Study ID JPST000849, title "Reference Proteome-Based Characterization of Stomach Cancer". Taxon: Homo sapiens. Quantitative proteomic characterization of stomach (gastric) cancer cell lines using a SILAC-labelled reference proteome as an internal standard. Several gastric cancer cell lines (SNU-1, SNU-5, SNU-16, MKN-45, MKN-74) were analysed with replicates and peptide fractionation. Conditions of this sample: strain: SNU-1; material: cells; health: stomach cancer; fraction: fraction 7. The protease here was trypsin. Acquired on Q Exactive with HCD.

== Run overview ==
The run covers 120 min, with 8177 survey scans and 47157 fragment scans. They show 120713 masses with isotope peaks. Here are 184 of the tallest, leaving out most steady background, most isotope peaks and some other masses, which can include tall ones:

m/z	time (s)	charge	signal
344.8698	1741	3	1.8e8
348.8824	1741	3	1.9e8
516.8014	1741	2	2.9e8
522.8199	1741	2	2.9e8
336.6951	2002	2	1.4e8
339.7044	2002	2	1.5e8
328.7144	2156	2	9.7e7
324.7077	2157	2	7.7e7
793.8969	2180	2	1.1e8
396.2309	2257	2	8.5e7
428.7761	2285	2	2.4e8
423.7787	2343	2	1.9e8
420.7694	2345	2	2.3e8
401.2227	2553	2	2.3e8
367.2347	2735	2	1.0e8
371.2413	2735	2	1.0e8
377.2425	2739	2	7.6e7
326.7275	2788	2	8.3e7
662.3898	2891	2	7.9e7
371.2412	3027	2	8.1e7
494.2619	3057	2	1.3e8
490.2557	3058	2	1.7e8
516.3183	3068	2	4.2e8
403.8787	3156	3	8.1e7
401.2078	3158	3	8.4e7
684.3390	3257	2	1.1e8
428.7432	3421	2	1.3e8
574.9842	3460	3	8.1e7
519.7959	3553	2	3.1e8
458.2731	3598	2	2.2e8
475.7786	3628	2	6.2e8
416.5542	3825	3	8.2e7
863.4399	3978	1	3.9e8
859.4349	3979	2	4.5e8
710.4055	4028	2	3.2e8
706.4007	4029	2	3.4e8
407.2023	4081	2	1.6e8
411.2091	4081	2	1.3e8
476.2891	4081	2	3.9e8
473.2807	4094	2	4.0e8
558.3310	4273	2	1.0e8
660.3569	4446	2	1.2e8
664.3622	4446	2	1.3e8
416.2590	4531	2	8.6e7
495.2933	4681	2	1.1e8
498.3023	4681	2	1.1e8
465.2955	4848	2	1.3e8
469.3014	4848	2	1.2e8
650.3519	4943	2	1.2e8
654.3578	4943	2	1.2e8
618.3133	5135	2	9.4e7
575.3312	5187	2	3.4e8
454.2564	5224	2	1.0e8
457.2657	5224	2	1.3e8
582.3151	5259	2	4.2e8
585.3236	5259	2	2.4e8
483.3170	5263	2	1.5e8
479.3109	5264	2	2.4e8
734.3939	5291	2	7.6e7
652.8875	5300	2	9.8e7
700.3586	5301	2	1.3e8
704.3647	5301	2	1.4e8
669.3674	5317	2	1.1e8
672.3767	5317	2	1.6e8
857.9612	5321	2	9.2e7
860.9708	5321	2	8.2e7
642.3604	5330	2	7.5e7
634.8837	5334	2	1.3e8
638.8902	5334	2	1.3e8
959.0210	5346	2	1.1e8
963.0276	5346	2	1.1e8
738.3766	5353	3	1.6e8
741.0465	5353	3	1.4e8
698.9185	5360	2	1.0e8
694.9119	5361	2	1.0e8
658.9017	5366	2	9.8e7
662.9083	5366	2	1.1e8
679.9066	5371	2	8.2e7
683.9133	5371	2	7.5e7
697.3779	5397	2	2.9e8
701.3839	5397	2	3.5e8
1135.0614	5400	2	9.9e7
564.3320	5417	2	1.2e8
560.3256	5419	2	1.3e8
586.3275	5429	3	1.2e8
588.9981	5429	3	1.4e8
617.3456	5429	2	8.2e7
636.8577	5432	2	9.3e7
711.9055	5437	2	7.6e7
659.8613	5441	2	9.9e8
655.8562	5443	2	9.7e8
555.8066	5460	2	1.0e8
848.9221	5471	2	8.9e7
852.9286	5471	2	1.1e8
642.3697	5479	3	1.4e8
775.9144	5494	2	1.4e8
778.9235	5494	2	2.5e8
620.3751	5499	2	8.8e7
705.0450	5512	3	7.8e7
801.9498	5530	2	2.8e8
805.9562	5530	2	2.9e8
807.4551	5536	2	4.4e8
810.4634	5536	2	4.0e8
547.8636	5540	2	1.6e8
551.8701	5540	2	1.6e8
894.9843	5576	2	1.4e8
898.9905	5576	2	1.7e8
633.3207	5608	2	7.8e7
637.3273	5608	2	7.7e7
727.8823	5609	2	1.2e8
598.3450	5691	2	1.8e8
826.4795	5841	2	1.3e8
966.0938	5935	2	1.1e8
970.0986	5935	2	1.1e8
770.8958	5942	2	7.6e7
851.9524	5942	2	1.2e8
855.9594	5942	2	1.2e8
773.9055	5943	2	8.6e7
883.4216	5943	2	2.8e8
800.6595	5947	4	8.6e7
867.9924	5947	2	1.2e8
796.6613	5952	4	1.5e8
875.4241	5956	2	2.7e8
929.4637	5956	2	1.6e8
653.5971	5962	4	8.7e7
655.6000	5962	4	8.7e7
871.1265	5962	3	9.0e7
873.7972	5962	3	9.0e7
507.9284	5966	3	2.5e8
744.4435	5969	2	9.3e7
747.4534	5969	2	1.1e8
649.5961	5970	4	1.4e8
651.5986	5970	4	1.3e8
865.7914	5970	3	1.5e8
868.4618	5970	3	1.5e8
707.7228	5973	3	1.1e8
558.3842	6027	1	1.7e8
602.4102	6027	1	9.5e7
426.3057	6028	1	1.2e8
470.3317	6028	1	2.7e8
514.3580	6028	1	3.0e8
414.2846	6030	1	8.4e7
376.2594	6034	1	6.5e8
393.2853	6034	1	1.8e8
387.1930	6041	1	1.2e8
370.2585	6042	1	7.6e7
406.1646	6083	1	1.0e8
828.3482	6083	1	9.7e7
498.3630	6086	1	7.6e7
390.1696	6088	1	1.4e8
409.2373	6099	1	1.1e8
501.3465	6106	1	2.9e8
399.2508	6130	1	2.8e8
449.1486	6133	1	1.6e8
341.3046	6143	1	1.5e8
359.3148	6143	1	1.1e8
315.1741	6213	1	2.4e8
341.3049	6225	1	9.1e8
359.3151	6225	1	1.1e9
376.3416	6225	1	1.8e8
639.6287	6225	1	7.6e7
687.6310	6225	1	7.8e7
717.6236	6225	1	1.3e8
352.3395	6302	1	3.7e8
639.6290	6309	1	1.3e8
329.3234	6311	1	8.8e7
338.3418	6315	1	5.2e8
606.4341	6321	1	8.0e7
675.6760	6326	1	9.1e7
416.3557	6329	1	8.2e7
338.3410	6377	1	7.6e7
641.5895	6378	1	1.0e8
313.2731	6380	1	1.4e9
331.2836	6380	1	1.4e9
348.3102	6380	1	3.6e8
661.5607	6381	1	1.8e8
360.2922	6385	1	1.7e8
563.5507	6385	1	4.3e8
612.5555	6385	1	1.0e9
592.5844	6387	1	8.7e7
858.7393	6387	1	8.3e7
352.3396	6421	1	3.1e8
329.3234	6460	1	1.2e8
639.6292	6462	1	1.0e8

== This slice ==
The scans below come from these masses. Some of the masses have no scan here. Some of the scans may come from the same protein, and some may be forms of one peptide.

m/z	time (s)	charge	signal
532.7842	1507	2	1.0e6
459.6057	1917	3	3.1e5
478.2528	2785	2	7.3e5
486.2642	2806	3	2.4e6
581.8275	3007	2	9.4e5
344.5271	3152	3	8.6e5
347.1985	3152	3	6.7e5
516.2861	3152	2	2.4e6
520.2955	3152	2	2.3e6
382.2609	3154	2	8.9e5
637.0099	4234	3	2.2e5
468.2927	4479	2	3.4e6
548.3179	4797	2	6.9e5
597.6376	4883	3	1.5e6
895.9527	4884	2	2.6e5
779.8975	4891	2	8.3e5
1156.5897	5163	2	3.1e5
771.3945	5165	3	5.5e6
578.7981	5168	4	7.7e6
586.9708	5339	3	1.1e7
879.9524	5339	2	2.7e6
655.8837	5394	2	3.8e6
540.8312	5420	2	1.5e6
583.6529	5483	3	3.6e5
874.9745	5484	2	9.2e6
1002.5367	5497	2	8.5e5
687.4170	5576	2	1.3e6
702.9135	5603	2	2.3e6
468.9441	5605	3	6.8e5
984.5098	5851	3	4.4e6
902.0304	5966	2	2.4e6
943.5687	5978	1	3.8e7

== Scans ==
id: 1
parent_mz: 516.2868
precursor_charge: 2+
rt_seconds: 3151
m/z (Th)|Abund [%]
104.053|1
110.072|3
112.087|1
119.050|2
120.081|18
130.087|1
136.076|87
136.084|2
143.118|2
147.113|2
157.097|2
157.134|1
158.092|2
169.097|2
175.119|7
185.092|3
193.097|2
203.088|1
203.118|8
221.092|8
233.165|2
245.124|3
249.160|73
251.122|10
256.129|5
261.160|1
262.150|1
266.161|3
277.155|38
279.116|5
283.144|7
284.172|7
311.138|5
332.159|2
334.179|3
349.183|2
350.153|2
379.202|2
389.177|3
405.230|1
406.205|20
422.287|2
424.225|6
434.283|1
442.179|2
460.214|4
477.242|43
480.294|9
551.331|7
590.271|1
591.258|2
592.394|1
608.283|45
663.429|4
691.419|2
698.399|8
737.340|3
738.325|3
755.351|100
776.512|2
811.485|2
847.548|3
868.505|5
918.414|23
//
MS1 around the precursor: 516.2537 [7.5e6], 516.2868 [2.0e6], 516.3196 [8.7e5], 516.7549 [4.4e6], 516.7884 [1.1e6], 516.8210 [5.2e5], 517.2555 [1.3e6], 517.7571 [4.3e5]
Proposed peptide: YGLFAPVHK
Conf.: very high
Protein: CAP-Gly domain-containing linker protein 1 (CLIP1, P30622)
Annotated peaks: 136.08 [immonium Y]; 120.08 [immonium F]; 480.29 [y4]; 221.09 [b2]; 698.40 [y6]; 551.33 [y5]; 284.17 [y2]; 868.51 [y8]; 334.18 [b3]; 110.07 [immonium H]; 266.16 [y2-H2O]; 811.49 [y7]; 147.11 [y1]; 193.10 [a2]; 130.09 [y1-NH3]
Probable co-eluting peptide: IYFMAGSSR, 2+, precursor 516.25. Ions: 175.12 [y1]; 262.15 [y2]; 277.16 [b2]; 349.18 [y3]; 406.21 [y4]; 424.23 [b3]; 477.24 [y5]; 608.28 [y6]; 755.35 [y7]; 918.41 [y8]

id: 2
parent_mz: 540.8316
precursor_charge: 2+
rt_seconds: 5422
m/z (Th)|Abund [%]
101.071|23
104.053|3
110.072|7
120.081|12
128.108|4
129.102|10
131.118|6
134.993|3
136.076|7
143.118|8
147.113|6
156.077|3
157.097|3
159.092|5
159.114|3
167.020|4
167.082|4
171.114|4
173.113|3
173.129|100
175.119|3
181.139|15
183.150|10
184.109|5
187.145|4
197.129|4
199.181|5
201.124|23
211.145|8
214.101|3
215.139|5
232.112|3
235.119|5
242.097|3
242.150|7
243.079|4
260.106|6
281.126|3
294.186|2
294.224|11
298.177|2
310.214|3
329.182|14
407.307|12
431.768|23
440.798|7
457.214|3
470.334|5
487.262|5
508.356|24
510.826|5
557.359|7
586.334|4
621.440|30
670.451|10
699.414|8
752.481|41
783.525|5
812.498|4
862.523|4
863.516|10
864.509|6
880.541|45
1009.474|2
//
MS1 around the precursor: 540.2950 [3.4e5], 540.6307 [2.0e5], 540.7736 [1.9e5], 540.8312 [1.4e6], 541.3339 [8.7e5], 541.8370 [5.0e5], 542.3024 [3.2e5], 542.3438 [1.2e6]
Proposed peptide: SIQMLTLLR[Label:13C(6)]
Conf.: very high
Protein: Transmembrane emp24 domain-containing protein 1 (TMED1, Q13445)
Annotated peaks: 173.13 [a2]; 880.54 [y7]; 752.48 [y6]; 621.44 [y5]; 508.36 [y4]; 101.07 [immonium Q]; 431.77 [y7-H2O++]; 201.12 [b2]; 181.14 [y1]; 329.18 [b3]; 407.31 [y3]; 294.22 [y2]; 863.52 [y7-NH3]; 242.15 [internal-IQ]; 260.11 [internal-QM]; 215.14 [internal-LT]; 197.13 [internal-LT-H2O]; 862.52 [y7-H2O]; 187.15 [internal-LT-CO]; 104.05 [immonium M]; 232.11 [internal-QM-CO]

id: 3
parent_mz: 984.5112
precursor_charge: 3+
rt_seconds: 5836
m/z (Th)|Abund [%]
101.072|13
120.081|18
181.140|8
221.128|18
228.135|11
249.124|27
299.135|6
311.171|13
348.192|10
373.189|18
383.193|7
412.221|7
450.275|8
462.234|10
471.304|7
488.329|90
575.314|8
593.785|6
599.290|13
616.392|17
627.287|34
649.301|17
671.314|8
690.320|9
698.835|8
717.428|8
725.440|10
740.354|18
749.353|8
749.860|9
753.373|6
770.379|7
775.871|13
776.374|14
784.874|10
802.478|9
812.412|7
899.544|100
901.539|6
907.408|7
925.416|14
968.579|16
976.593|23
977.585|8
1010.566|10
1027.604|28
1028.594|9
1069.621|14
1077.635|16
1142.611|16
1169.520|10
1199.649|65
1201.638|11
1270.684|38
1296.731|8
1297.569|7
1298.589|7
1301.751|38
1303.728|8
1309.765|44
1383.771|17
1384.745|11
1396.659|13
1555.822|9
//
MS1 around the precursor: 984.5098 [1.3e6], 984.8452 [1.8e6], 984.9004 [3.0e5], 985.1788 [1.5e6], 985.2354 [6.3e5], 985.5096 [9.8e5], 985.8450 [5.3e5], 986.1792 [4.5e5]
Proposed peptide: FGGEHVPNSPFQVTALAGDQPSVQPPLR[Label:13C(6)]
Conf.: very high
Protein: Filamin-A (FLNA, P21333)
Annotated peaks: 899.54 [y8]; 488.33 [y4]; 1199.65 [y11]; 1270.68 [y12]; 627.29 [b6]; 1027.60 [y9]; 373.19 [internal-PFQ]; 120.08 [immonium F]; 740.35 [b14-H2O++]; 649.30 [b12++]; 1383.77 [y13]; 616.39 [y5]; 1142.61 [y10]; 776.37 [b15-NH3++]; 925.42 [b9]; 775.87 [b15-H2O++]; 101.07 [immonium Q]; 1396.66 [b13]; 311.17 [internal-VPN]; 599.29 [a6]; 228.14 [internal-QV]; 784.87 [b15++]; 1169.52 [b11]; 1010.57 [y9-NH3]; 802.48 [y7]; 690.32 [b13-NH3++]; 749.86 [b14++ 13C]; 749.35 [b14++]; 698.84 [b13++]; 671.31 [internal-PNSPFQ]; 181.14 [y1]; 450.28 [y8++]; 471.30 [y4-NH3]; 907.41 [b9-H2O]; 412.22 [internal-QPSV]; 299.14 [internal-PNS]

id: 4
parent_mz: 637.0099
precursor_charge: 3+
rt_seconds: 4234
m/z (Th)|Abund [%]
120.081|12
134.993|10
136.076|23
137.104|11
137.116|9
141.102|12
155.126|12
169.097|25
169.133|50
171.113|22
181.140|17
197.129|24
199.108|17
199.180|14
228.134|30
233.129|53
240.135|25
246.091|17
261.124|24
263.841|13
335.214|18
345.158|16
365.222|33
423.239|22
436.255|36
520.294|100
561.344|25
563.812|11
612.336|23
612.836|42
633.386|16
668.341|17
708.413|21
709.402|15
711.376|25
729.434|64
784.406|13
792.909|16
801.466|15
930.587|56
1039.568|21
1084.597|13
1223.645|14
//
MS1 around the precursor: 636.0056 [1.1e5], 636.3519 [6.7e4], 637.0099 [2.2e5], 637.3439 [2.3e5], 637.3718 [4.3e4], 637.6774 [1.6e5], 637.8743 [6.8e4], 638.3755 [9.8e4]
Proposed peptide: LNPYPTPSPPHPLYPGR[Label:13C(6)]
Conf.: very high
Protein: Tight junction-associated protein 1 (TJAP1, Q5JTD0)
Annotated peaks: 520.29 [y9++]; 228.13 [b2]; 711.38 [y13++]; 612.34 [y11++]; 136.08 [immonium Y]; 423.24 [y7++]; 1039.57 [y9]; 708.41 [y6]; 335.21 [y3]; 668.34 [b6-H2O]; 181.14 [y1]; 792.91 [y14++]; 1223.65 [y11]; 784.41 [y14-NH3++]; 563.81 [y10++]

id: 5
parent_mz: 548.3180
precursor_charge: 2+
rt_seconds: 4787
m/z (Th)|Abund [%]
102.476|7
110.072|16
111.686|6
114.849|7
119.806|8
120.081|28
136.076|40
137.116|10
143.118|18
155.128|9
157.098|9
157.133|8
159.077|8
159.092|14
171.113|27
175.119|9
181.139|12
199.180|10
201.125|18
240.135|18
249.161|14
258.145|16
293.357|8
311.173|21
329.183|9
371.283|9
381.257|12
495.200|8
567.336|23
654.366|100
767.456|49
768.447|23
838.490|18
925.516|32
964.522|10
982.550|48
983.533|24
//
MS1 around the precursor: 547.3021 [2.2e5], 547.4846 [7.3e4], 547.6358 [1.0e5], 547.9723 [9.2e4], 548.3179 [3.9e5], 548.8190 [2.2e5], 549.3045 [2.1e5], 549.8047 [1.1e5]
Proposed peptide: LGSALSWSIR[Label:13C(6)]
Conf.: very high
Protein: Nuclear pore complex protein Nup85 (NUP85, Q9BW27)
Annotated peaks: 654.37 [y5]; 767.46 [y6]; 982.55 [y9]; 925.52 [y8]; 171.11 [b2]; 567.34 [y4]; 311.17 [b4-H2O]; 240.14 [b3-H2O]; 201.13 [internal-LS]; 838.49 [y7]; 143.12 [a2]; 258.15 [b3]; 159.09 [immonium W]; 181.14 [y1]; 381.26 [y3]; 329.18 [b4]; 159.08 [internal-SA]

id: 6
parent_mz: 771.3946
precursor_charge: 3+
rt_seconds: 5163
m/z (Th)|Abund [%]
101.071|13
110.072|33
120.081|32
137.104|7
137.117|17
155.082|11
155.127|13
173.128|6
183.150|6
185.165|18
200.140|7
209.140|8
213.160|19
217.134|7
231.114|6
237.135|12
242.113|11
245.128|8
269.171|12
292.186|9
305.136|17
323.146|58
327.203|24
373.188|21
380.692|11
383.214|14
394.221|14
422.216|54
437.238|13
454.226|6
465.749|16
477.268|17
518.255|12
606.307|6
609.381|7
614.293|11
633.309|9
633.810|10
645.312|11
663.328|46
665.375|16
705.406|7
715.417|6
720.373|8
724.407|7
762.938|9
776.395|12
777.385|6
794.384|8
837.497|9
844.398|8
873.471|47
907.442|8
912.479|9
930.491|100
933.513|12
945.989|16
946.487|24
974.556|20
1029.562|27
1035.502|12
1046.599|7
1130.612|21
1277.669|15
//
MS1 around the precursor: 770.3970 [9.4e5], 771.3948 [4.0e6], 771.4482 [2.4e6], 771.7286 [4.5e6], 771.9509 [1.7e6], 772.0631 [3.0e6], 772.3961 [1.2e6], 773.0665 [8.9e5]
Proposed peptide: GQHVPGSPFQFTVGPLGEGGAHK[Label:13C(6)15N(2)]
Conf.: very high
Protein: Filamin-A (FLNA, P21333) (or a close relative)
Annotated peaks: 930.49 [y10]; 323.15 [b3]; 422.22 [b4]; 873.47 [y9]; 663.33 [b7]; 110.07 [immonium H]; 120.08 [immonium F]; 1029.56 [y11]; 946.49 [y19++ 13C]; 1130.61 [y12]; 373.19 [internal-PFQ]; 137.12 [y1-H2O]; 477.27 [y5]; 305.14 [b3-H2O]; 465.75 [y10++]; 945.99 [y19++]; 1277.67 [y13]; 394.22 [a4]; 101.07 [immonium Q]; 437.24 [y9++]; 155.13 [y1]; 1035.50 [b10]; 518.26 [b10++]; 237.14 [internal-HV]; 614.29 [internal-PGSPFQ]; 155.08 [internal-PG]; 380.69 [b8++]; 645.31 [b7-H2O]; 242.11 [internal-PGS]; 633.81 [b12-H2O++ 13C]; 292.19 [y2]; 633.31 [b12-H2O++]; 912.48 [y10-H2O]; 720.37 [internal-PFQFTV]; 209.14 [internal-HV-CO]; 907.44 [b9]; 245.13 [internal-PF]; 217.13 [internal-PF-CO]; 606.31 [y6]; 454.23 [b9++]

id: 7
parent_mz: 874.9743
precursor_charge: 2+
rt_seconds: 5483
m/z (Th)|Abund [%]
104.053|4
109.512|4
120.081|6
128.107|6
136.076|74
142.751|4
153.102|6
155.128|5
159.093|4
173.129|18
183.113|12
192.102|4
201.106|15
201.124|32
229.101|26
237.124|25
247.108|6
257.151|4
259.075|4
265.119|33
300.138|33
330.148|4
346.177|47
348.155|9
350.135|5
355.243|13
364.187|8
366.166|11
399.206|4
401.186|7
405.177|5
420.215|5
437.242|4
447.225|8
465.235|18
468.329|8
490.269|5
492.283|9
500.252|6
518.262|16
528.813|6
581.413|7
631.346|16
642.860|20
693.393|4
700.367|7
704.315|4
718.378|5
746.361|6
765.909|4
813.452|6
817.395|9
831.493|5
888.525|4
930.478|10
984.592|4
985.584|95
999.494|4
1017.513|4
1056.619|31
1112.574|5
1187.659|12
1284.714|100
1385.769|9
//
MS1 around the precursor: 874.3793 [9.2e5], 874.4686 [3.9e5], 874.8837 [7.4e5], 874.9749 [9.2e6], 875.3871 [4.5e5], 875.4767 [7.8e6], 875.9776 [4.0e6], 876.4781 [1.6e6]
Proposed peptide: VTYTPMAPGSYLISIK[Label:13C(6)15N(2)]
Conf.: very high
Protein: Filamin-A (FLNA, P21333)
Annotated peaks: 1284.71 [y12]; 985.58 [y9]; 136.08 [immonium Y]; 346.18 [b3-H2O]; 265.12 [internal-TY]; 300.14 [internal-PMA]; 201.12 [b2]; 1056.62 [y10]; 229.10 [internal-PM]; 237.12 [internal-TY-CO]; 642.86 [y12++]; 465.24 [b4]; 173.13 [a2]; 518.26 [internal-PGSYL]; 631.35 [internal-PGSYLI]; 201.11 [internal-PM-CO]; 355.24 [y3]; 183.11 [b2-H2O]; 1187.66 [y11]; 366.17 [internal-TYT]; 348.16 [internal-TYT-H2O]; 1385.77 [y13]; 364.19 [b3]; 447.23 [b4-H2O]; 468.33 [y4]; 401.19 [internal-TPMA]; 581.41 [y5]; 247.11 [internal-TY-H2O]; 746.36 [b7-H2O]; 528.81 [y10++]; 155.13 [y1]; 405.18 [internal-PGSY]; 104.05 [immonium M]; 330.15 [internal-TPM]; 437.24 [a4]; 888.53 [y8]; 765.91 [y14-H2O++]

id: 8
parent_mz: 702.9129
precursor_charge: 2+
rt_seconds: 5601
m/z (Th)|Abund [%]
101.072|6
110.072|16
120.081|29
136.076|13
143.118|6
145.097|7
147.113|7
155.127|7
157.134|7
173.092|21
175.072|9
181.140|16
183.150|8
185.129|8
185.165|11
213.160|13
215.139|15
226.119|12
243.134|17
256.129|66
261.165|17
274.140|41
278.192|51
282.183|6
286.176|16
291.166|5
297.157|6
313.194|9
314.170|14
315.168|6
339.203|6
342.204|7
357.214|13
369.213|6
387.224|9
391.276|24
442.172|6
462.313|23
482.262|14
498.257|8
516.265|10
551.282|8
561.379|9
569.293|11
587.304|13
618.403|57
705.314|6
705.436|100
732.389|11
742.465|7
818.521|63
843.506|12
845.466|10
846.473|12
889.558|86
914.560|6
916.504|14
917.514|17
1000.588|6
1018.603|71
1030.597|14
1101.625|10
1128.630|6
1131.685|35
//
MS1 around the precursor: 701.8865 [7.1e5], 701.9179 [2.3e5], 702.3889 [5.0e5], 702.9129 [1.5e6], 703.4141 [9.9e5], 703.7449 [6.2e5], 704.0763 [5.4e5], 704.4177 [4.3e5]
Proposed peptide: SSVLEALSGVALPR[Label:13C(6)]
Conf.: very high
Protein: Interferon-induced GTP-binding protein Mx1 (MX1, P20591) (or a close relative)
Annotated peaks: 705.44 [y7]; 889.56 [y9]; 1018.60 [y10]; 256.13 [b3-H2O]; 818.52 [y8]; 618.40 [y6]; 278.19 [y2]; 274.14 [b3]; 1131.69 [y11]; 391.28 [y3]; 462.31 [y4]; 243.13 [internal-LE]; 261.17 [y2-NH3]; 181.14 [y1]; 215.14 [internal-LE-CO]; 314.17 [internal-LEA]; 357.21 [internal-LSGV]; 587.30 [b6]; 213.16 [internal-VL]; 185.17 [internal-VL-CO]; 569.29 [b6-H2O]; 516.27 [b5]; 175.07 [b2]; 387.22 [b4]; 561.38 [y5]; 185.13 [internal-AL]; 498.26 [b5-H2O]; 342.20 [internal-VLE]; 157.13 [internal-AL-CO]; 1000.59 [y10-H2O]; 282.18 [internal-ALP]; 315.17 [internal-SGVA]; 369.21 [b4-H2O]

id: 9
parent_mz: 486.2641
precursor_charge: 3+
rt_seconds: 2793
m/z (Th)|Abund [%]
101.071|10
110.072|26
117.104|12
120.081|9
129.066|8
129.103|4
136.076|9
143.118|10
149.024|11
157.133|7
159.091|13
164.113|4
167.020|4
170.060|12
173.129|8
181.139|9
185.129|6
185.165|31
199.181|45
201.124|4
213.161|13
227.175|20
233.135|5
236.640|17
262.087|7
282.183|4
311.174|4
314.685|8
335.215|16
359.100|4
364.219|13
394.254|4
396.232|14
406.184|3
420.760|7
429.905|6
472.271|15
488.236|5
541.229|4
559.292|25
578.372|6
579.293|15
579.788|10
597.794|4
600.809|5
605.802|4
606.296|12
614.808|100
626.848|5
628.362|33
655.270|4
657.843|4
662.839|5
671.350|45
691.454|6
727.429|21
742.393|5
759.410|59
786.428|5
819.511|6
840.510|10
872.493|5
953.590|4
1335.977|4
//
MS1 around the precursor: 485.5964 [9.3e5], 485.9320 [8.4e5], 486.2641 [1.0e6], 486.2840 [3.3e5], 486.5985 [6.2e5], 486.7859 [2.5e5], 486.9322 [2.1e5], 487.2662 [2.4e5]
Proposed peptide: AGNNM[Oxidation]LLVGVHGPR[Label:13C(6)]
Conf.: very high
Protein: Filamin-A (FLNA, P21333)
Annotated peaks: 628.36 [y6]; 110.07 [immonium H]; 727.43 [y7]; 236.64 [y4++]; 335.22 [y3]; 472.27 [y4]; 364.22 [y7++]; 840.51 [y8]; 101.07 [a2]; 181.14 [y1]; 314.69 [y6++]; 129.07 [b2]; 420.76 [y8++]; 953.59 [y9]; 164.11 [y1-NH3]

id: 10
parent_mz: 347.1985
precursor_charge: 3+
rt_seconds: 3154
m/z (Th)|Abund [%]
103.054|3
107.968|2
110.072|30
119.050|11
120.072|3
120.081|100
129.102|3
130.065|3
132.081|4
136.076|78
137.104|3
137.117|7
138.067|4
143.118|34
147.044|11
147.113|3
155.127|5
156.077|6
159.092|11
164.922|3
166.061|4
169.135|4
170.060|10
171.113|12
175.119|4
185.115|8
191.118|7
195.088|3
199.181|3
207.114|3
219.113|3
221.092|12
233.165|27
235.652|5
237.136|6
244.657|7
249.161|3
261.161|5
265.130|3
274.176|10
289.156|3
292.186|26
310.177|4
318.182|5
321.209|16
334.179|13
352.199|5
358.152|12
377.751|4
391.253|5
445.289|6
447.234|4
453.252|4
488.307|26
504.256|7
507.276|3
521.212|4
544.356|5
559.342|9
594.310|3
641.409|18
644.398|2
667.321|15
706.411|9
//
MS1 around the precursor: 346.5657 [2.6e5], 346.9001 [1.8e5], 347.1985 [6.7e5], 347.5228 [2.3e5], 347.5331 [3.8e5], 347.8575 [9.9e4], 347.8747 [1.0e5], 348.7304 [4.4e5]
Against scan 1, the neutral mass is about 8.01 Da heavier. The peaks in common include that scan's b2 and b3. Moved by the same mass: scan 1's y1 to 155.13, y2 to 292.19, y4 to 488.31, y5 to 559.34, y6 to 706.41.
Proposed peptide: YGLFAPVHK[Label:13C(6)15N(2)]
Conf.: very high
Protein: CAP-Gly domain-containing linker protein 1 (CLIP1, P30622)
Annotated peaks: 120.08 [immonium F]; 136.08 [immonium Y]; 143.12 [internal-GL-CO]; 110.07 [immonium H]; 233.17 [internal-LF-CO]; 292.19 [y2]; 488.31 [y4]; 334.18 [b3]; 171.11 [internal-GL]; 221.09 [b2]; 274.18 [y2-H2O]; 559.34 [y5]; 706.41 [y6]; 244.66 [y4++]; 191.12 [internal-FA-CO]; 137.12 [y1-H2O]; 237.14 [internal-VH]; 155.13 [y1]; 261.16 [internal-LF]; 318.18 [internal-GLF]; 391.25 [y3]; 219.11 [internal-FA]

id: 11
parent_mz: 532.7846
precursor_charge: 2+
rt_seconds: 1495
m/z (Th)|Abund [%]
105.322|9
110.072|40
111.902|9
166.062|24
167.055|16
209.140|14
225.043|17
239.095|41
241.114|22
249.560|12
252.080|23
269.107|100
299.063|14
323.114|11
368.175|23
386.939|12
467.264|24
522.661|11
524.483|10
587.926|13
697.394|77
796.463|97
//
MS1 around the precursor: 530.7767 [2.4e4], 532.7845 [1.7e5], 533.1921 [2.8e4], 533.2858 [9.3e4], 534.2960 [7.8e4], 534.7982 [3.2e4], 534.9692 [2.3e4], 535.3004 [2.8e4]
Proposed peptide: MHVQLSTSR[Label:13C(6)]
Conf.: moderate
Protein: RNA-binding protein 4B (RBM4B, Q9BQ04) (or a close relative), if the peptide is right
Annotated peaks: 269.11 [b2]; 796.46 [y7]; 697.39 [y6]; 110.07 [immonium H]; 467.26 [y8++]; 368.18 [b3]; 241.11 [a2]

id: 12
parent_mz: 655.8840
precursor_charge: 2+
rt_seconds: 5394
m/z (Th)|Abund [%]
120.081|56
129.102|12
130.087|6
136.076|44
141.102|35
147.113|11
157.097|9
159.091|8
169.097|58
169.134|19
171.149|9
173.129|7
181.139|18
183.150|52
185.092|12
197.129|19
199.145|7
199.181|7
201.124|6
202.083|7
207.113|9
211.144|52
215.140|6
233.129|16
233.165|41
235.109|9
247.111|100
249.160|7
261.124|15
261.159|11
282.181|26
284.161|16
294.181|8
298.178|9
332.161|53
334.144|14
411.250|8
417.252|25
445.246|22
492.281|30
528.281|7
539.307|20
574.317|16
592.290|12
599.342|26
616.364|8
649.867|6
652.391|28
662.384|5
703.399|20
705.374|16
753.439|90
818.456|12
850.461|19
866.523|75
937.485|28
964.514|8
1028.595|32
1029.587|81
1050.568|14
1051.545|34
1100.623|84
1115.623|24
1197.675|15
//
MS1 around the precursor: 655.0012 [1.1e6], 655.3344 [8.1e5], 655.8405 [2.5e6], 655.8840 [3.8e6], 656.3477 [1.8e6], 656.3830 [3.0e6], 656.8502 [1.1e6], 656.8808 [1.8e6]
Proposed peptide: LPAYLTIQMVR[Label:13C(6)]
Conf.: very high
Protein: Ubiquitin carboxyl-terminal hydrolase 14 (USP14, P54578)
Annotated peaks: 753.44 [y6]; 1100.62 [y9]; 1029.59 [y8]; 866.52 [y7]; 169.10 [internal-PA]; 332.16 [internal-PAY]; 183.15 [a2]; 211.14 [b2]; 136.08 [immonium Y]; 141.10 [internal-PA-CO]; 652.39 [y5]; 282.18 [b3]; 599.34 [y10++]; 417.25 [a4]; 445.25 [b4]; 539.31 [y4]; 197.13 [internal-LT-H2O]; 181.14 [y1]; 1197.68 [y10]; 235.11 [internal-AY]; 207.11 [internal-AY-CO]; 411.25 [y3]; 215.14 [internal-LT]

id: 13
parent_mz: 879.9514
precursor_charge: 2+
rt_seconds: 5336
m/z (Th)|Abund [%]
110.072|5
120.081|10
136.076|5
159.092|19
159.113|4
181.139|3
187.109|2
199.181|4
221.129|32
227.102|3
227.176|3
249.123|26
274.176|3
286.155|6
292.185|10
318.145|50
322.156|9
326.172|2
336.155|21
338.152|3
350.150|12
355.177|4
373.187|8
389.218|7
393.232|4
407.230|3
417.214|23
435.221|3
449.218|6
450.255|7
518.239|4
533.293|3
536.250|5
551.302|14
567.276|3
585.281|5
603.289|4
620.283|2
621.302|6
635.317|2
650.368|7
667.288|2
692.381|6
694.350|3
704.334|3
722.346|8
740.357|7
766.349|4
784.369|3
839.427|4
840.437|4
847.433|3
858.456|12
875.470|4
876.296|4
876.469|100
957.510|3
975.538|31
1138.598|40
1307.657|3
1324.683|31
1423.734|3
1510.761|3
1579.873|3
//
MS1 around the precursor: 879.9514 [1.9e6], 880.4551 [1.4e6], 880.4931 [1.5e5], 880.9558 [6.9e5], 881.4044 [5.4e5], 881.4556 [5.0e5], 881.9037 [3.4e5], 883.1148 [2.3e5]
Proposed peptide: TFSVWYVPEVTGTHK[Label:13C(6)15N(2)]
Conf.: very high
Protein: Filamin-A (FLNA, P21333)
Annotated peaks: 876.47 [y8]; 318.15 [b3-H2O]; 1138.60 [y10]; 221.13 [a2]; 1324.68 [y11]; 975.54 [y9]; 249.12 [b2]; 417.21 [b4-H2O]; 336.16 [b3]; 159.09 [immonium W]; 551.30 [y5]; 858.46 [y8-H2O]; 350.15 [internal-WY]; 292.19 [y2]; 120.08 [immonium F]; 322.16 [internal-WY-CO]; 373.19 [internal-SVW]; 450.26 [y4]; 650.37 [y6]; 286.16 [internal-VW]; 621.30 [b5]; 449.22 [internal-VWY]; 110.07 [immonium H]; 136.08 [immonium Y]; 536.25 [internal-SVWY]; 603.29 [b5-H2O]; 355.18 [internal-SVW-H2O]; 766.35 [b6-H2O]; 159.11 [internal-SV-CO]; 393.23 [y3]; 957.51 [y9-H2O]; 407.23 [a4]; 227.10 [internal-PE]; 435.22 [b4]; 1510.76 [y13]; 274.18 [y2-H2O]; 1423.73 [y12]; 533.29 [y5-H2O]; 784.37 [b6]; 1307.66 [y11-NH3]; 187.11 [internal-SV]; 326.17 [internal-VPE]

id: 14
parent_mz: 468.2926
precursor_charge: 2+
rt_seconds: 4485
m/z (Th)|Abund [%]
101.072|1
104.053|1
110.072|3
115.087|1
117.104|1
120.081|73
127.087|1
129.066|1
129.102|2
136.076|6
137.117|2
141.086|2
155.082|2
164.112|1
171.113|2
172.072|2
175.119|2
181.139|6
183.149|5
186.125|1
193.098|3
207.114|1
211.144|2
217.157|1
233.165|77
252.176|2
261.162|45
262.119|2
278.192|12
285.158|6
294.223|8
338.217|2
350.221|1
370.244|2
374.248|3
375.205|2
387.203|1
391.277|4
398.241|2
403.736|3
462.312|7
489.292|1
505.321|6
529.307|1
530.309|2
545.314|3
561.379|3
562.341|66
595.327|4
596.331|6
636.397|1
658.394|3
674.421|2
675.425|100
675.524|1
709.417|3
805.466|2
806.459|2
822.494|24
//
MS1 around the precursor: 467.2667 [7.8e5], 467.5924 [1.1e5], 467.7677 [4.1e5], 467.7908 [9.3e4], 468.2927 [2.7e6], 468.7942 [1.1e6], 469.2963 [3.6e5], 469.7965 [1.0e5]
Proposed peptide: LFIGNLPR[Label:13C(6)]
Conf.: very high
Protein: RNA-binding protein 4B (RBM4B, Q9BQ04) (or a close relative)
Annotated peaks: 675.43 [y6]; 233.17 [a2]; 120.08 [immonium F]; 562.34 [y5]; 261.16 [b2]; 822.49 [y7]; 278.19 [y2]; 181.14 [y1]; 505.32 [y4]; 285.16 [internal-IGN]; 183.15 [internal-LP-CO]; 391.28 [y3]; 658.39 [b6]; 545.31 [b5]; 374.25 [b3]; 398.24 [internal-IGNL]; 171.11 [internal-IG]; 211.14 [internal-LP]; 172.07 [internal-GN]; 338.22 [y6++]; 805.47 [y7-NH3]; 164.11 [y1-NH3]

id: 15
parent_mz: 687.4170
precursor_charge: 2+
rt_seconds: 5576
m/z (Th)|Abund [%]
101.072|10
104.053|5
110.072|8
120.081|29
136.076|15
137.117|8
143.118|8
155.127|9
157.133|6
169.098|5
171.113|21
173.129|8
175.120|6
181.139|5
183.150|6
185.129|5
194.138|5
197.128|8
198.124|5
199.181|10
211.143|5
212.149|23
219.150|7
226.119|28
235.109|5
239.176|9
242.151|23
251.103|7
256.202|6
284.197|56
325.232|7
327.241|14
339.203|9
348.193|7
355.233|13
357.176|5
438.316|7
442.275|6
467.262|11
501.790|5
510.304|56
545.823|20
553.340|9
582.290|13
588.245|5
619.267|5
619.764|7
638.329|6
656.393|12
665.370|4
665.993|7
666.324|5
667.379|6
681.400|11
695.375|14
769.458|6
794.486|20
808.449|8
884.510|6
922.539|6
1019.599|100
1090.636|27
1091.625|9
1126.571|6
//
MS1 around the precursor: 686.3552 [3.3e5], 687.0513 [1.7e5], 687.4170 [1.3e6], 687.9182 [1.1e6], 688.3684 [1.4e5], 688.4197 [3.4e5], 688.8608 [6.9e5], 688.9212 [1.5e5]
Proposed peptide: LGIAPQIQDLLGK[Label:13C(6)15N(2)]
Conf.: very high
Protein: Ras GTPase-activating-like protein IQGAP2 (IQGAP2, Q13576)
Annotated peaks: 1019.60 [y9]; 510.30 [y9++]; 284.20 [b3]; 226.12 [internal-PQ]; 1090.64 [y10]; 212.15 [y2]; 242.15 [internal-QI]; 171.11 [b2]; 794.49 [y7]; 545.82 [y10++]; 327.24 [a4]; 695.38 [internal-PQIQDL]; 582.29 [internal-PQIQD]; 355.23 [b4]; 681.40 [y6]; 467.26 [internal-PQIQ]; 101.07 [immonium Q]; 339.20 [internal-PQI]; 155.13 [y1]; 553.34 [y5]; 137.12 [y1-H2O]; 143.12 [a2]; 438.32 [y4]; 325.23 [y3]; 922.54 [y8]; 256.20 [a3]; 157.13 [internal-IA-CO]; 194.14 [y2-H2O]; 501.79 [y9-NH3++]; 357.18 [internal-IQD]; 185.13 [internal-IA]; 198.12 [internal-PQ-CO]; 169.10 [internal-AP]

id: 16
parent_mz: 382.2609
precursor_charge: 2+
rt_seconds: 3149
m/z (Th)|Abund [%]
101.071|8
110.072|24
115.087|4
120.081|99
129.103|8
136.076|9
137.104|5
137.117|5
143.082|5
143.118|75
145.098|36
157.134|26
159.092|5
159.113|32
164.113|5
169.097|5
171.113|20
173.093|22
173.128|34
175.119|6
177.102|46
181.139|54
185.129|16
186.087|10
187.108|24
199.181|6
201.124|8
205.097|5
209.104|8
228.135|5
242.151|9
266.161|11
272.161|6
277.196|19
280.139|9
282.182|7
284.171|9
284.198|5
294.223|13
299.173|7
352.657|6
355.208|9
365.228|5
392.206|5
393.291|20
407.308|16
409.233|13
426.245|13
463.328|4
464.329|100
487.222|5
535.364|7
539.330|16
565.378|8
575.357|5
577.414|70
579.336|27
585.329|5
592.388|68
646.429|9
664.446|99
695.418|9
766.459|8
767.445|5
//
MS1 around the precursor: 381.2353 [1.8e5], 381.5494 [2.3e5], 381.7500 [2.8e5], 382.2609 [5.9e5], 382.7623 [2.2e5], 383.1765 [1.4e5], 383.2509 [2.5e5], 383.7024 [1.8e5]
Proposed peptide: VSIAVLR[Label:13C(6)]
Conf.: very high
Protein: Dual specificity mitogen-activated protein kinase kinase 2 (MAP2K2, P36507)
Annotated peaks: 464.33 [y4]; 664.45 [y6]; 577.41 [y5]; 181.14 [y1]; 159.11 [a2]; 187.11 [b2]; 393.29 [y3]; 277.20 [y2-NH3]; 294.22 [y2]; 646.43 [y6-H2O]; 282.18 [b3-H2O]; 272.16 [internal-SIA]; 284.20 [internal-IAV]; 164.11 [y1-NH3]; 169.10 [b2-H2O]

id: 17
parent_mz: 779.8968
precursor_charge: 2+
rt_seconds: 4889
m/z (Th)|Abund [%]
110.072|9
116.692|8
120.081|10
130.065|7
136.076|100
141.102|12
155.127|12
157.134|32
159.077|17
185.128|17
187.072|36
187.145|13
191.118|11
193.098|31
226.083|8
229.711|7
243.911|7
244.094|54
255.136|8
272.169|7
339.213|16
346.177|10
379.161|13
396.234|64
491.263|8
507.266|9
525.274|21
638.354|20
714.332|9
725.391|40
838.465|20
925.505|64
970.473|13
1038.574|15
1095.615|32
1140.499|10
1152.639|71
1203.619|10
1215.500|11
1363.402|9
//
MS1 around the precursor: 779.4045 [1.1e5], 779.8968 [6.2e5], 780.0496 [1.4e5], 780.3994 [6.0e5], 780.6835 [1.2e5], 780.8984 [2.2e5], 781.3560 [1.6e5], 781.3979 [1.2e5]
Proposed peptide: DAGYGGLSLSIEGPSK[Label:13C(6)15N(2)]
Conf.: very high
Protein: Filamin-A (FLNA, P21333)
Annotated peaks: 136.08 [immonium Y]; 1152.64 [y12]; 925.51 [y9]; 396.23 [y4]; 244.09 [b3]; 725.39 [y7]; 187.07 [b2]; 1095.62 [y11]; 525.27 [y5]; 838.47 [y8]; 638.35 [y6]; 159.08 [a2]; 339.21 [y3]; 1038.57 [y10]; 155.13 [y1]; 507.27 [y5-H2O]; 226.08 [b3-H2O]

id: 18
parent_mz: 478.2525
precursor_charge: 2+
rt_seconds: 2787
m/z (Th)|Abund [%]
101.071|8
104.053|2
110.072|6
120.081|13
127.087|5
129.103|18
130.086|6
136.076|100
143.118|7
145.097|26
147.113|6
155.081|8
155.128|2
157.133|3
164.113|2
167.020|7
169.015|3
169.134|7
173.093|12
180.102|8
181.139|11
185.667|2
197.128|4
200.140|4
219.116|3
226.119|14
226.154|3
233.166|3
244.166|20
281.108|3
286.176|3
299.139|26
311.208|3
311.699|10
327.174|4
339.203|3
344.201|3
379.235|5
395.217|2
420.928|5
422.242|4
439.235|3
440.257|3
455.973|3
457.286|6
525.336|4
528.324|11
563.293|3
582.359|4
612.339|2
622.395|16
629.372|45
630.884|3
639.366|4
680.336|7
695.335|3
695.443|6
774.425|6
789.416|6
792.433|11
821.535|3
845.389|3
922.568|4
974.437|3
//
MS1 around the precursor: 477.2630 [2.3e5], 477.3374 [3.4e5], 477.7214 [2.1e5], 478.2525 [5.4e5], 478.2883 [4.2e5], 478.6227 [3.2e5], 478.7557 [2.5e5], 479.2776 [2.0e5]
Proposed peptide: YYTALYR[Label:13C(6)]
Conf.: very high
Protein: CCAAT/enhancer-binding protein zeta (CEBPZ, Q03701)
Annotated peaks: 136.08 [immonium Y]; 629.37 [y5]; 299.14 [a2]; 145.10 [internal-TA-CO]; 173.09 [internal-TA]; 528.32 [y4]; 792.43 [y6]; 181.14 [y1]; 155.08 [internal-TA-H2O]; 457.29 [y3]; 774.43 [y6-H2O]; 327.17 [y2-NH3]; 286.18 [internal-TAL]; 344.20 [y2]; 440.26 [y3-NH3]; 164.11 [y1-NH3]; 612.34 [y5-NH3]

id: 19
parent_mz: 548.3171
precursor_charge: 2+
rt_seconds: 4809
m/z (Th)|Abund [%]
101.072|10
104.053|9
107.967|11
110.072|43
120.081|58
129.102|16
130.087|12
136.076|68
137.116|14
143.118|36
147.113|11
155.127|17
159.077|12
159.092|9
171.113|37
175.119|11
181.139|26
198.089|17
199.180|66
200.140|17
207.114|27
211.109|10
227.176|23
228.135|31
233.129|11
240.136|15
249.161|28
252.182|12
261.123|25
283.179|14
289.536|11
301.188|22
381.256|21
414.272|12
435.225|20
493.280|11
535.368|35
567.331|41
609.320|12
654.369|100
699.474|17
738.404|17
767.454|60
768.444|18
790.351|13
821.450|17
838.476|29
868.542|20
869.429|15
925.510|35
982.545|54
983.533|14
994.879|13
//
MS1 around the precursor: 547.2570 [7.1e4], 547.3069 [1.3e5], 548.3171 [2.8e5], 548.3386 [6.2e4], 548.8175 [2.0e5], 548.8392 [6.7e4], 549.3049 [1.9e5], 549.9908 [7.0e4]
The same precursor as scan 5 and at about the same time. Recurring here: scan 5's b2, y1, y3, y4, y5, y6, y8 and y9.
Proposed peptide: LGSALSWSIR[Label:13C(6)]
Conf.: very high
Protein: Nuclear pore complex protein Nup85 (NUP85, Q9BW27)
Annotated peaks: 654.37 [y5]; 767.45 [y6]; 982.55 [y9]; 567.33 [y4]; 171.11 [b2]; 143.12 [a2]; 925.51 [y8]; 181.14 [y1]; 381.26 [y3]; 821.45 [y7-NH3]; 240.14 [b3-H2O]; 159.09 [immonium W]

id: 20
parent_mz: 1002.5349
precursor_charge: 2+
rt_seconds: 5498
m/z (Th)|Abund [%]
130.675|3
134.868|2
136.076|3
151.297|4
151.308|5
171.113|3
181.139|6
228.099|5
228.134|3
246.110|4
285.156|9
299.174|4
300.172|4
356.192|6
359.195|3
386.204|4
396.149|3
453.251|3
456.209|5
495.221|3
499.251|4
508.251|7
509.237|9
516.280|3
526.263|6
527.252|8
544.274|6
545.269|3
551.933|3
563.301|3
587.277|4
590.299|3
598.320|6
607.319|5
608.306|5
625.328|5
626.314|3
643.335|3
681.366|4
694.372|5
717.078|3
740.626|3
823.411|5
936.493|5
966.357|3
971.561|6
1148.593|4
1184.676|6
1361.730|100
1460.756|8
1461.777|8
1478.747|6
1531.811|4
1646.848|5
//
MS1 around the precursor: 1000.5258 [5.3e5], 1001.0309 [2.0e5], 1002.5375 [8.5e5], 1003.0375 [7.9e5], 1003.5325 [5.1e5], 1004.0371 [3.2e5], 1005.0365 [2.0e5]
Proposed peptide: STGLNAVPSQILEGQWAAR[Label:13C(6)]
Conf.: very high
Protein: Integrin alpha-V (ITGAV, P06756)
Annotated peaks: 1361.73 [y12]; 285.16 [internal-GLN]; 527.25 [b6-NH3]; 544.27 [b6]; 356.19 [internal-GLNA]; 1478.75 [b15-NH3]; 181.14 [y1]; 526.26 [b6-H2O]; 936.49 [y8]; 823.41 [y7]; 228.10 [b3-H2O]; 625.33 [b7-H2O]; 694.37 [y6]; 456.21 [b5-NH3]; 1531.81 [y14]; 386.20 [internal-TGLN]; 681.37 [y12++]; 246.11 [b3]; 228.13 [internal-LN]; 171.11 [internal-GL]; 643.34 [b7]; 516.28 [y9-H2O++]; 626.31 [b7-NH3]; 359.20 [b4]

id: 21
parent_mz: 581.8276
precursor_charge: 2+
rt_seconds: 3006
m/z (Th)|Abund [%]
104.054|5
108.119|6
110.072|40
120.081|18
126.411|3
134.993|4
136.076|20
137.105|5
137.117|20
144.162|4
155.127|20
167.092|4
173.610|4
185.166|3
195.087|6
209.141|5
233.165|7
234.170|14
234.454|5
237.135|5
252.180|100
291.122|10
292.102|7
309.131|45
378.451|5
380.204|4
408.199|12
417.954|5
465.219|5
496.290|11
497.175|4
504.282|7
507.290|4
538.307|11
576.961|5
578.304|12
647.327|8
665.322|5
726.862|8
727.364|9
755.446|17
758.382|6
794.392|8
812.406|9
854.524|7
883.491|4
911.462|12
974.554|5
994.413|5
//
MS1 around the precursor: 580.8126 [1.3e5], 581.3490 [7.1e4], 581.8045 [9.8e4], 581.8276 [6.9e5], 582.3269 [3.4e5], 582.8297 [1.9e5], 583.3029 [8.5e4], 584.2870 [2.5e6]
Proposed peptide: NGHVGISFVPK[Label:13C(6)15N(2)]
Conf.: very high
Protein: Filamin-A (FLNA, P21333)
Annotated peaks: 252.18 [y2]; 309.13 [b3]; 110.07 [immonium H]; 155.13 [y1]; 137.12 [y1-H2O]; 120.08 [immonium F]; 755.45 [y7]; 234.17 [y2-H2O]; 911.46 [b9]; 578.30 [b6]; 408.20 [b4]; 496.29 [y9++]; 291.12 [b3-H2O]; 812.41 [b8]; 794.39 [b8-H2O]; 647.33 [b7-H2O]; 292.10 [b3-NH3]; 854.52 [y8]; 195.09 [internal-GH]; 974.55 [y9-NH3]; 465.22 [b5]; 209.14 [internal-HV-CO]; 237.14 [internal-HV]; 167.09 [internal-GH-CO]; 380.20 [a4]

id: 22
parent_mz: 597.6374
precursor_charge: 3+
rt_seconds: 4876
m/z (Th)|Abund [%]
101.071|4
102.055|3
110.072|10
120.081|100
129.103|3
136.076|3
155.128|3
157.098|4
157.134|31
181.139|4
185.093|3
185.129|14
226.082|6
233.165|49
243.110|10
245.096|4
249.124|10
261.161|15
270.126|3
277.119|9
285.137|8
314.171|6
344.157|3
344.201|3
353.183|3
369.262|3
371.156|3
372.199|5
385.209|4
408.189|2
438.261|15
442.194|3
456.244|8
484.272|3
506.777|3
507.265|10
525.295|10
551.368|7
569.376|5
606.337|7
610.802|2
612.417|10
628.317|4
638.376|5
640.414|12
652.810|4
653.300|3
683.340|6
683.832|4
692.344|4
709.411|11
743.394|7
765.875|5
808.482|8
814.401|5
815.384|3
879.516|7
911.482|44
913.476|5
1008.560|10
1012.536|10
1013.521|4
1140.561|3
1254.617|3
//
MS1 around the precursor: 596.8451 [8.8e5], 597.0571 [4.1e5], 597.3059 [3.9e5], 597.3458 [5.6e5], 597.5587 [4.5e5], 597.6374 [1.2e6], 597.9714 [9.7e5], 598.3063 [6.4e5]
Proposed peptide: FLFENQTPAHVYYR[Label:13C(6)]
Conf.: very high
Protein: U2 snRNP-associated SURP motif-containing protein (U2SURP, O15042)
Annotated peaks: 120.08 [immonium F]; 233.17 [a2]; 911.48 [y7]; 261.16 [b2]; 507.27 [y3]; 110.07 [immonium H]; 249.12 [internal-FE-CO]; 1012.54 [y8]; 243.11 [internal-NQ]; 277.12 [internal-FE]; 456.24 [y7++]; 743.39 [y5]; 606.34 [y4]; 683.34 [y11-H2O++]; 372.20 [y5++]; 765.88 [y12++]; 181.14 [y1]; 683.83 [y11-NH3++]; 101.07 [immonium Q]; 692.34 [y11++]; 1254.62 [y10]; 102.06 [immonium E]; 506.78 [y8++]; 136.08 [immonium Y]; 344.20 [y2]; 344.16 [internal-NQT]

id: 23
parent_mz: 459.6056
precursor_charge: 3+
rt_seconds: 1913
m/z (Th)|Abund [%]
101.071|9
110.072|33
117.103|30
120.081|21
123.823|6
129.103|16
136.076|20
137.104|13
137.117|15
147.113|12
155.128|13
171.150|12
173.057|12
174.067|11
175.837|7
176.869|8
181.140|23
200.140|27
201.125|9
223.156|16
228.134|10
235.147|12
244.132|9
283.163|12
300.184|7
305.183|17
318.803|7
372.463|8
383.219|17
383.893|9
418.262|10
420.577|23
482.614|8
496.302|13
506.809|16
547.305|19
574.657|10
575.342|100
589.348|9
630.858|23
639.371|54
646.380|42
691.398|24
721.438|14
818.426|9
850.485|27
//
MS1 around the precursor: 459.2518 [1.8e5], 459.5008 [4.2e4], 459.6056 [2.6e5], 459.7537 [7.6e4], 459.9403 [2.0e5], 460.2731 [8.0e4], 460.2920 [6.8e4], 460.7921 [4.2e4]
Proposed peptide: VQHR[Label:13C(6)]PSGLIMAR[Label:13C(6)]
Conf.: very high
Protein: Dual specificity mitogen-activated protein kinase kinase 2 (MAP2K2, P36507)
Annotated peaks: 575.34 [y10++]; 639.37 [y11++]; 110.07 [immonium H]; 200.14 [a2]; 850.49 [y8]; 181.14 [y1]; 630.86 [y11-NH3++]; 383.22 [y3]; 506.81 [y9++]; 496.30 [y4]; 235.15 [y2-NH3]; 228.13 [b2]; 101.07 [immonium Q]

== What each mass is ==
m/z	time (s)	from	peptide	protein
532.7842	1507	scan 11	MHVQLSTSR[Label:13C(6)] (uncertain)	RBM4B (or a close relative), if the peptide is right
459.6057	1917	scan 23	VQHR[Label:13C(6)]PSGLIMAR[Label:13C(6)]	MAP2K2
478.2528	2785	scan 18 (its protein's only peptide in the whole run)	YYTALYR[Label:13C(6)]	CEBPZ (rests on one peptide)
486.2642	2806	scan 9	AGNNM[Oxidation]LLVGVHGPR[Label:13C(6)]	FLNA
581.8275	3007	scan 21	NGHVGISFVPK[Label:13C(6)15N(2)]	FLNA
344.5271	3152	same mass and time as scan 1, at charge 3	YGLFAPVHK	CLIP1
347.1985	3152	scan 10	YGLFAPVHK[Label:13C(6)15N(2)]	CLIP1
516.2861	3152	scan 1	YGLFAPVHK	CLIP1
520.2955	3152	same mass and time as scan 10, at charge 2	YGLFAPVHK[Label:13C(6)15N(2)]	CLIP1
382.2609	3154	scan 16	VSIAVLR[Label:13C(6)]	MAP2K2
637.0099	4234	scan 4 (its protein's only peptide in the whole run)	LNPYPTPSPPHPLYPGR[Label:13C(6)]	TJAP1 (rests on one peptide)
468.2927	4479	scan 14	LFIGNLPR[Label:13C(6)]	RBM4B (or a close relative)
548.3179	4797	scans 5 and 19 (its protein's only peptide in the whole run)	LGSALSWSIR[Label:13C(6)]	NUP85 (rests on one peptide)
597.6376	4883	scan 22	FLFENQTPAHVYYR[Label:13C(6)]	U2SURP
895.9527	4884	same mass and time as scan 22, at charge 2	FLFENQTPAHVYYR[Label:13C(6)]	U2SURP
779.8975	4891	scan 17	DAGYGGLSLSIEGPSK[Label:13C(6)15N(2)]	FLNA
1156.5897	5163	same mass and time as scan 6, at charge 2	GQHVPGSPFQFTVGPLGEGGAHK[Label:13C(6)15N(2)]	FLNA (or a close relative)
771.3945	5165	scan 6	GQHVPGSPFQFTVGPLGEGGAHK[Label:13C(6)15N(2)]	FLNA (or a close relative)
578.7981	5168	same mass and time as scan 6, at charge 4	GQHVPGSPFQFTVGPLGEGGAHK[Label:13C(6)15N(2)]	FLNA (or a close relative)
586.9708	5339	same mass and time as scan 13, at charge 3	TFSVWYVPEVTGTHK[Label:13C(6)15N(2)]	FLNA
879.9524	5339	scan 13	TFSVWYVPEVTGTHK[Label:13C(6)15N(2)]	FLNA
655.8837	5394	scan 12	LPAYLTIQMVR[Label:13C(6)]	USP14
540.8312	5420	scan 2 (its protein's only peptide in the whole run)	SIQMLTLLR[Label:13C(6)]	TMED1 (rests on one peptide)
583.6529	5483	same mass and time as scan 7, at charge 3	VTYTPMAPGSYLISIK[Label:13C(6)15N(2)]	FLNA
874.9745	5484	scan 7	VTYTPMAPGSYLISIK[Label:13C(6)15N(2)]	FLNA
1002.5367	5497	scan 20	STGLNAVPSQILEGQWAAR[Label:13C(6)]	ITGAV
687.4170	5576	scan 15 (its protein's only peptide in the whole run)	LGIAPQIQDLLGK[Label:13C(6)15N(2)]	IQGAP2 (rests on one peptide)
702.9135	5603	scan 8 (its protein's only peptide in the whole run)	SSVLEALSGVALPR[Label:13C(6)]	MX1 (or a close relative) (rests on one peptide)
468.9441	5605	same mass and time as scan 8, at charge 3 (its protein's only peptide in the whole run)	SSVLEALSGVALPR[Label:13C(6)]	MX1 (or a close relative) (rests on one peptide)
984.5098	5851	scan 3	FGGEHVPNSPFQVTALAGDQPSVQPPLR[Label:13C(6)]	FLNA
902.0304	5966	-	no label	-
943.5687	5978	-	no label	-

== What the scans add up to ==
- Scans 3, 6, 7, 9, 13, 17 and 21: 7 peptides of Filamin-A (FLNA, P21333). These scans cover residues 341-355, 1726-1753, 2004-2014, 2074-2089, 2218-2240, 2485-2500 and 2585-2598 of its 2647 residues. 1 of the peptides could also come from a close relative.
- Scans 16 and 23: 2 peptides of Dual specificity mitogen-activated protein kinase kinase 2 (MAP2K2, P36507). These scans cover residues 89-100 and 173-179 of its 400 residues.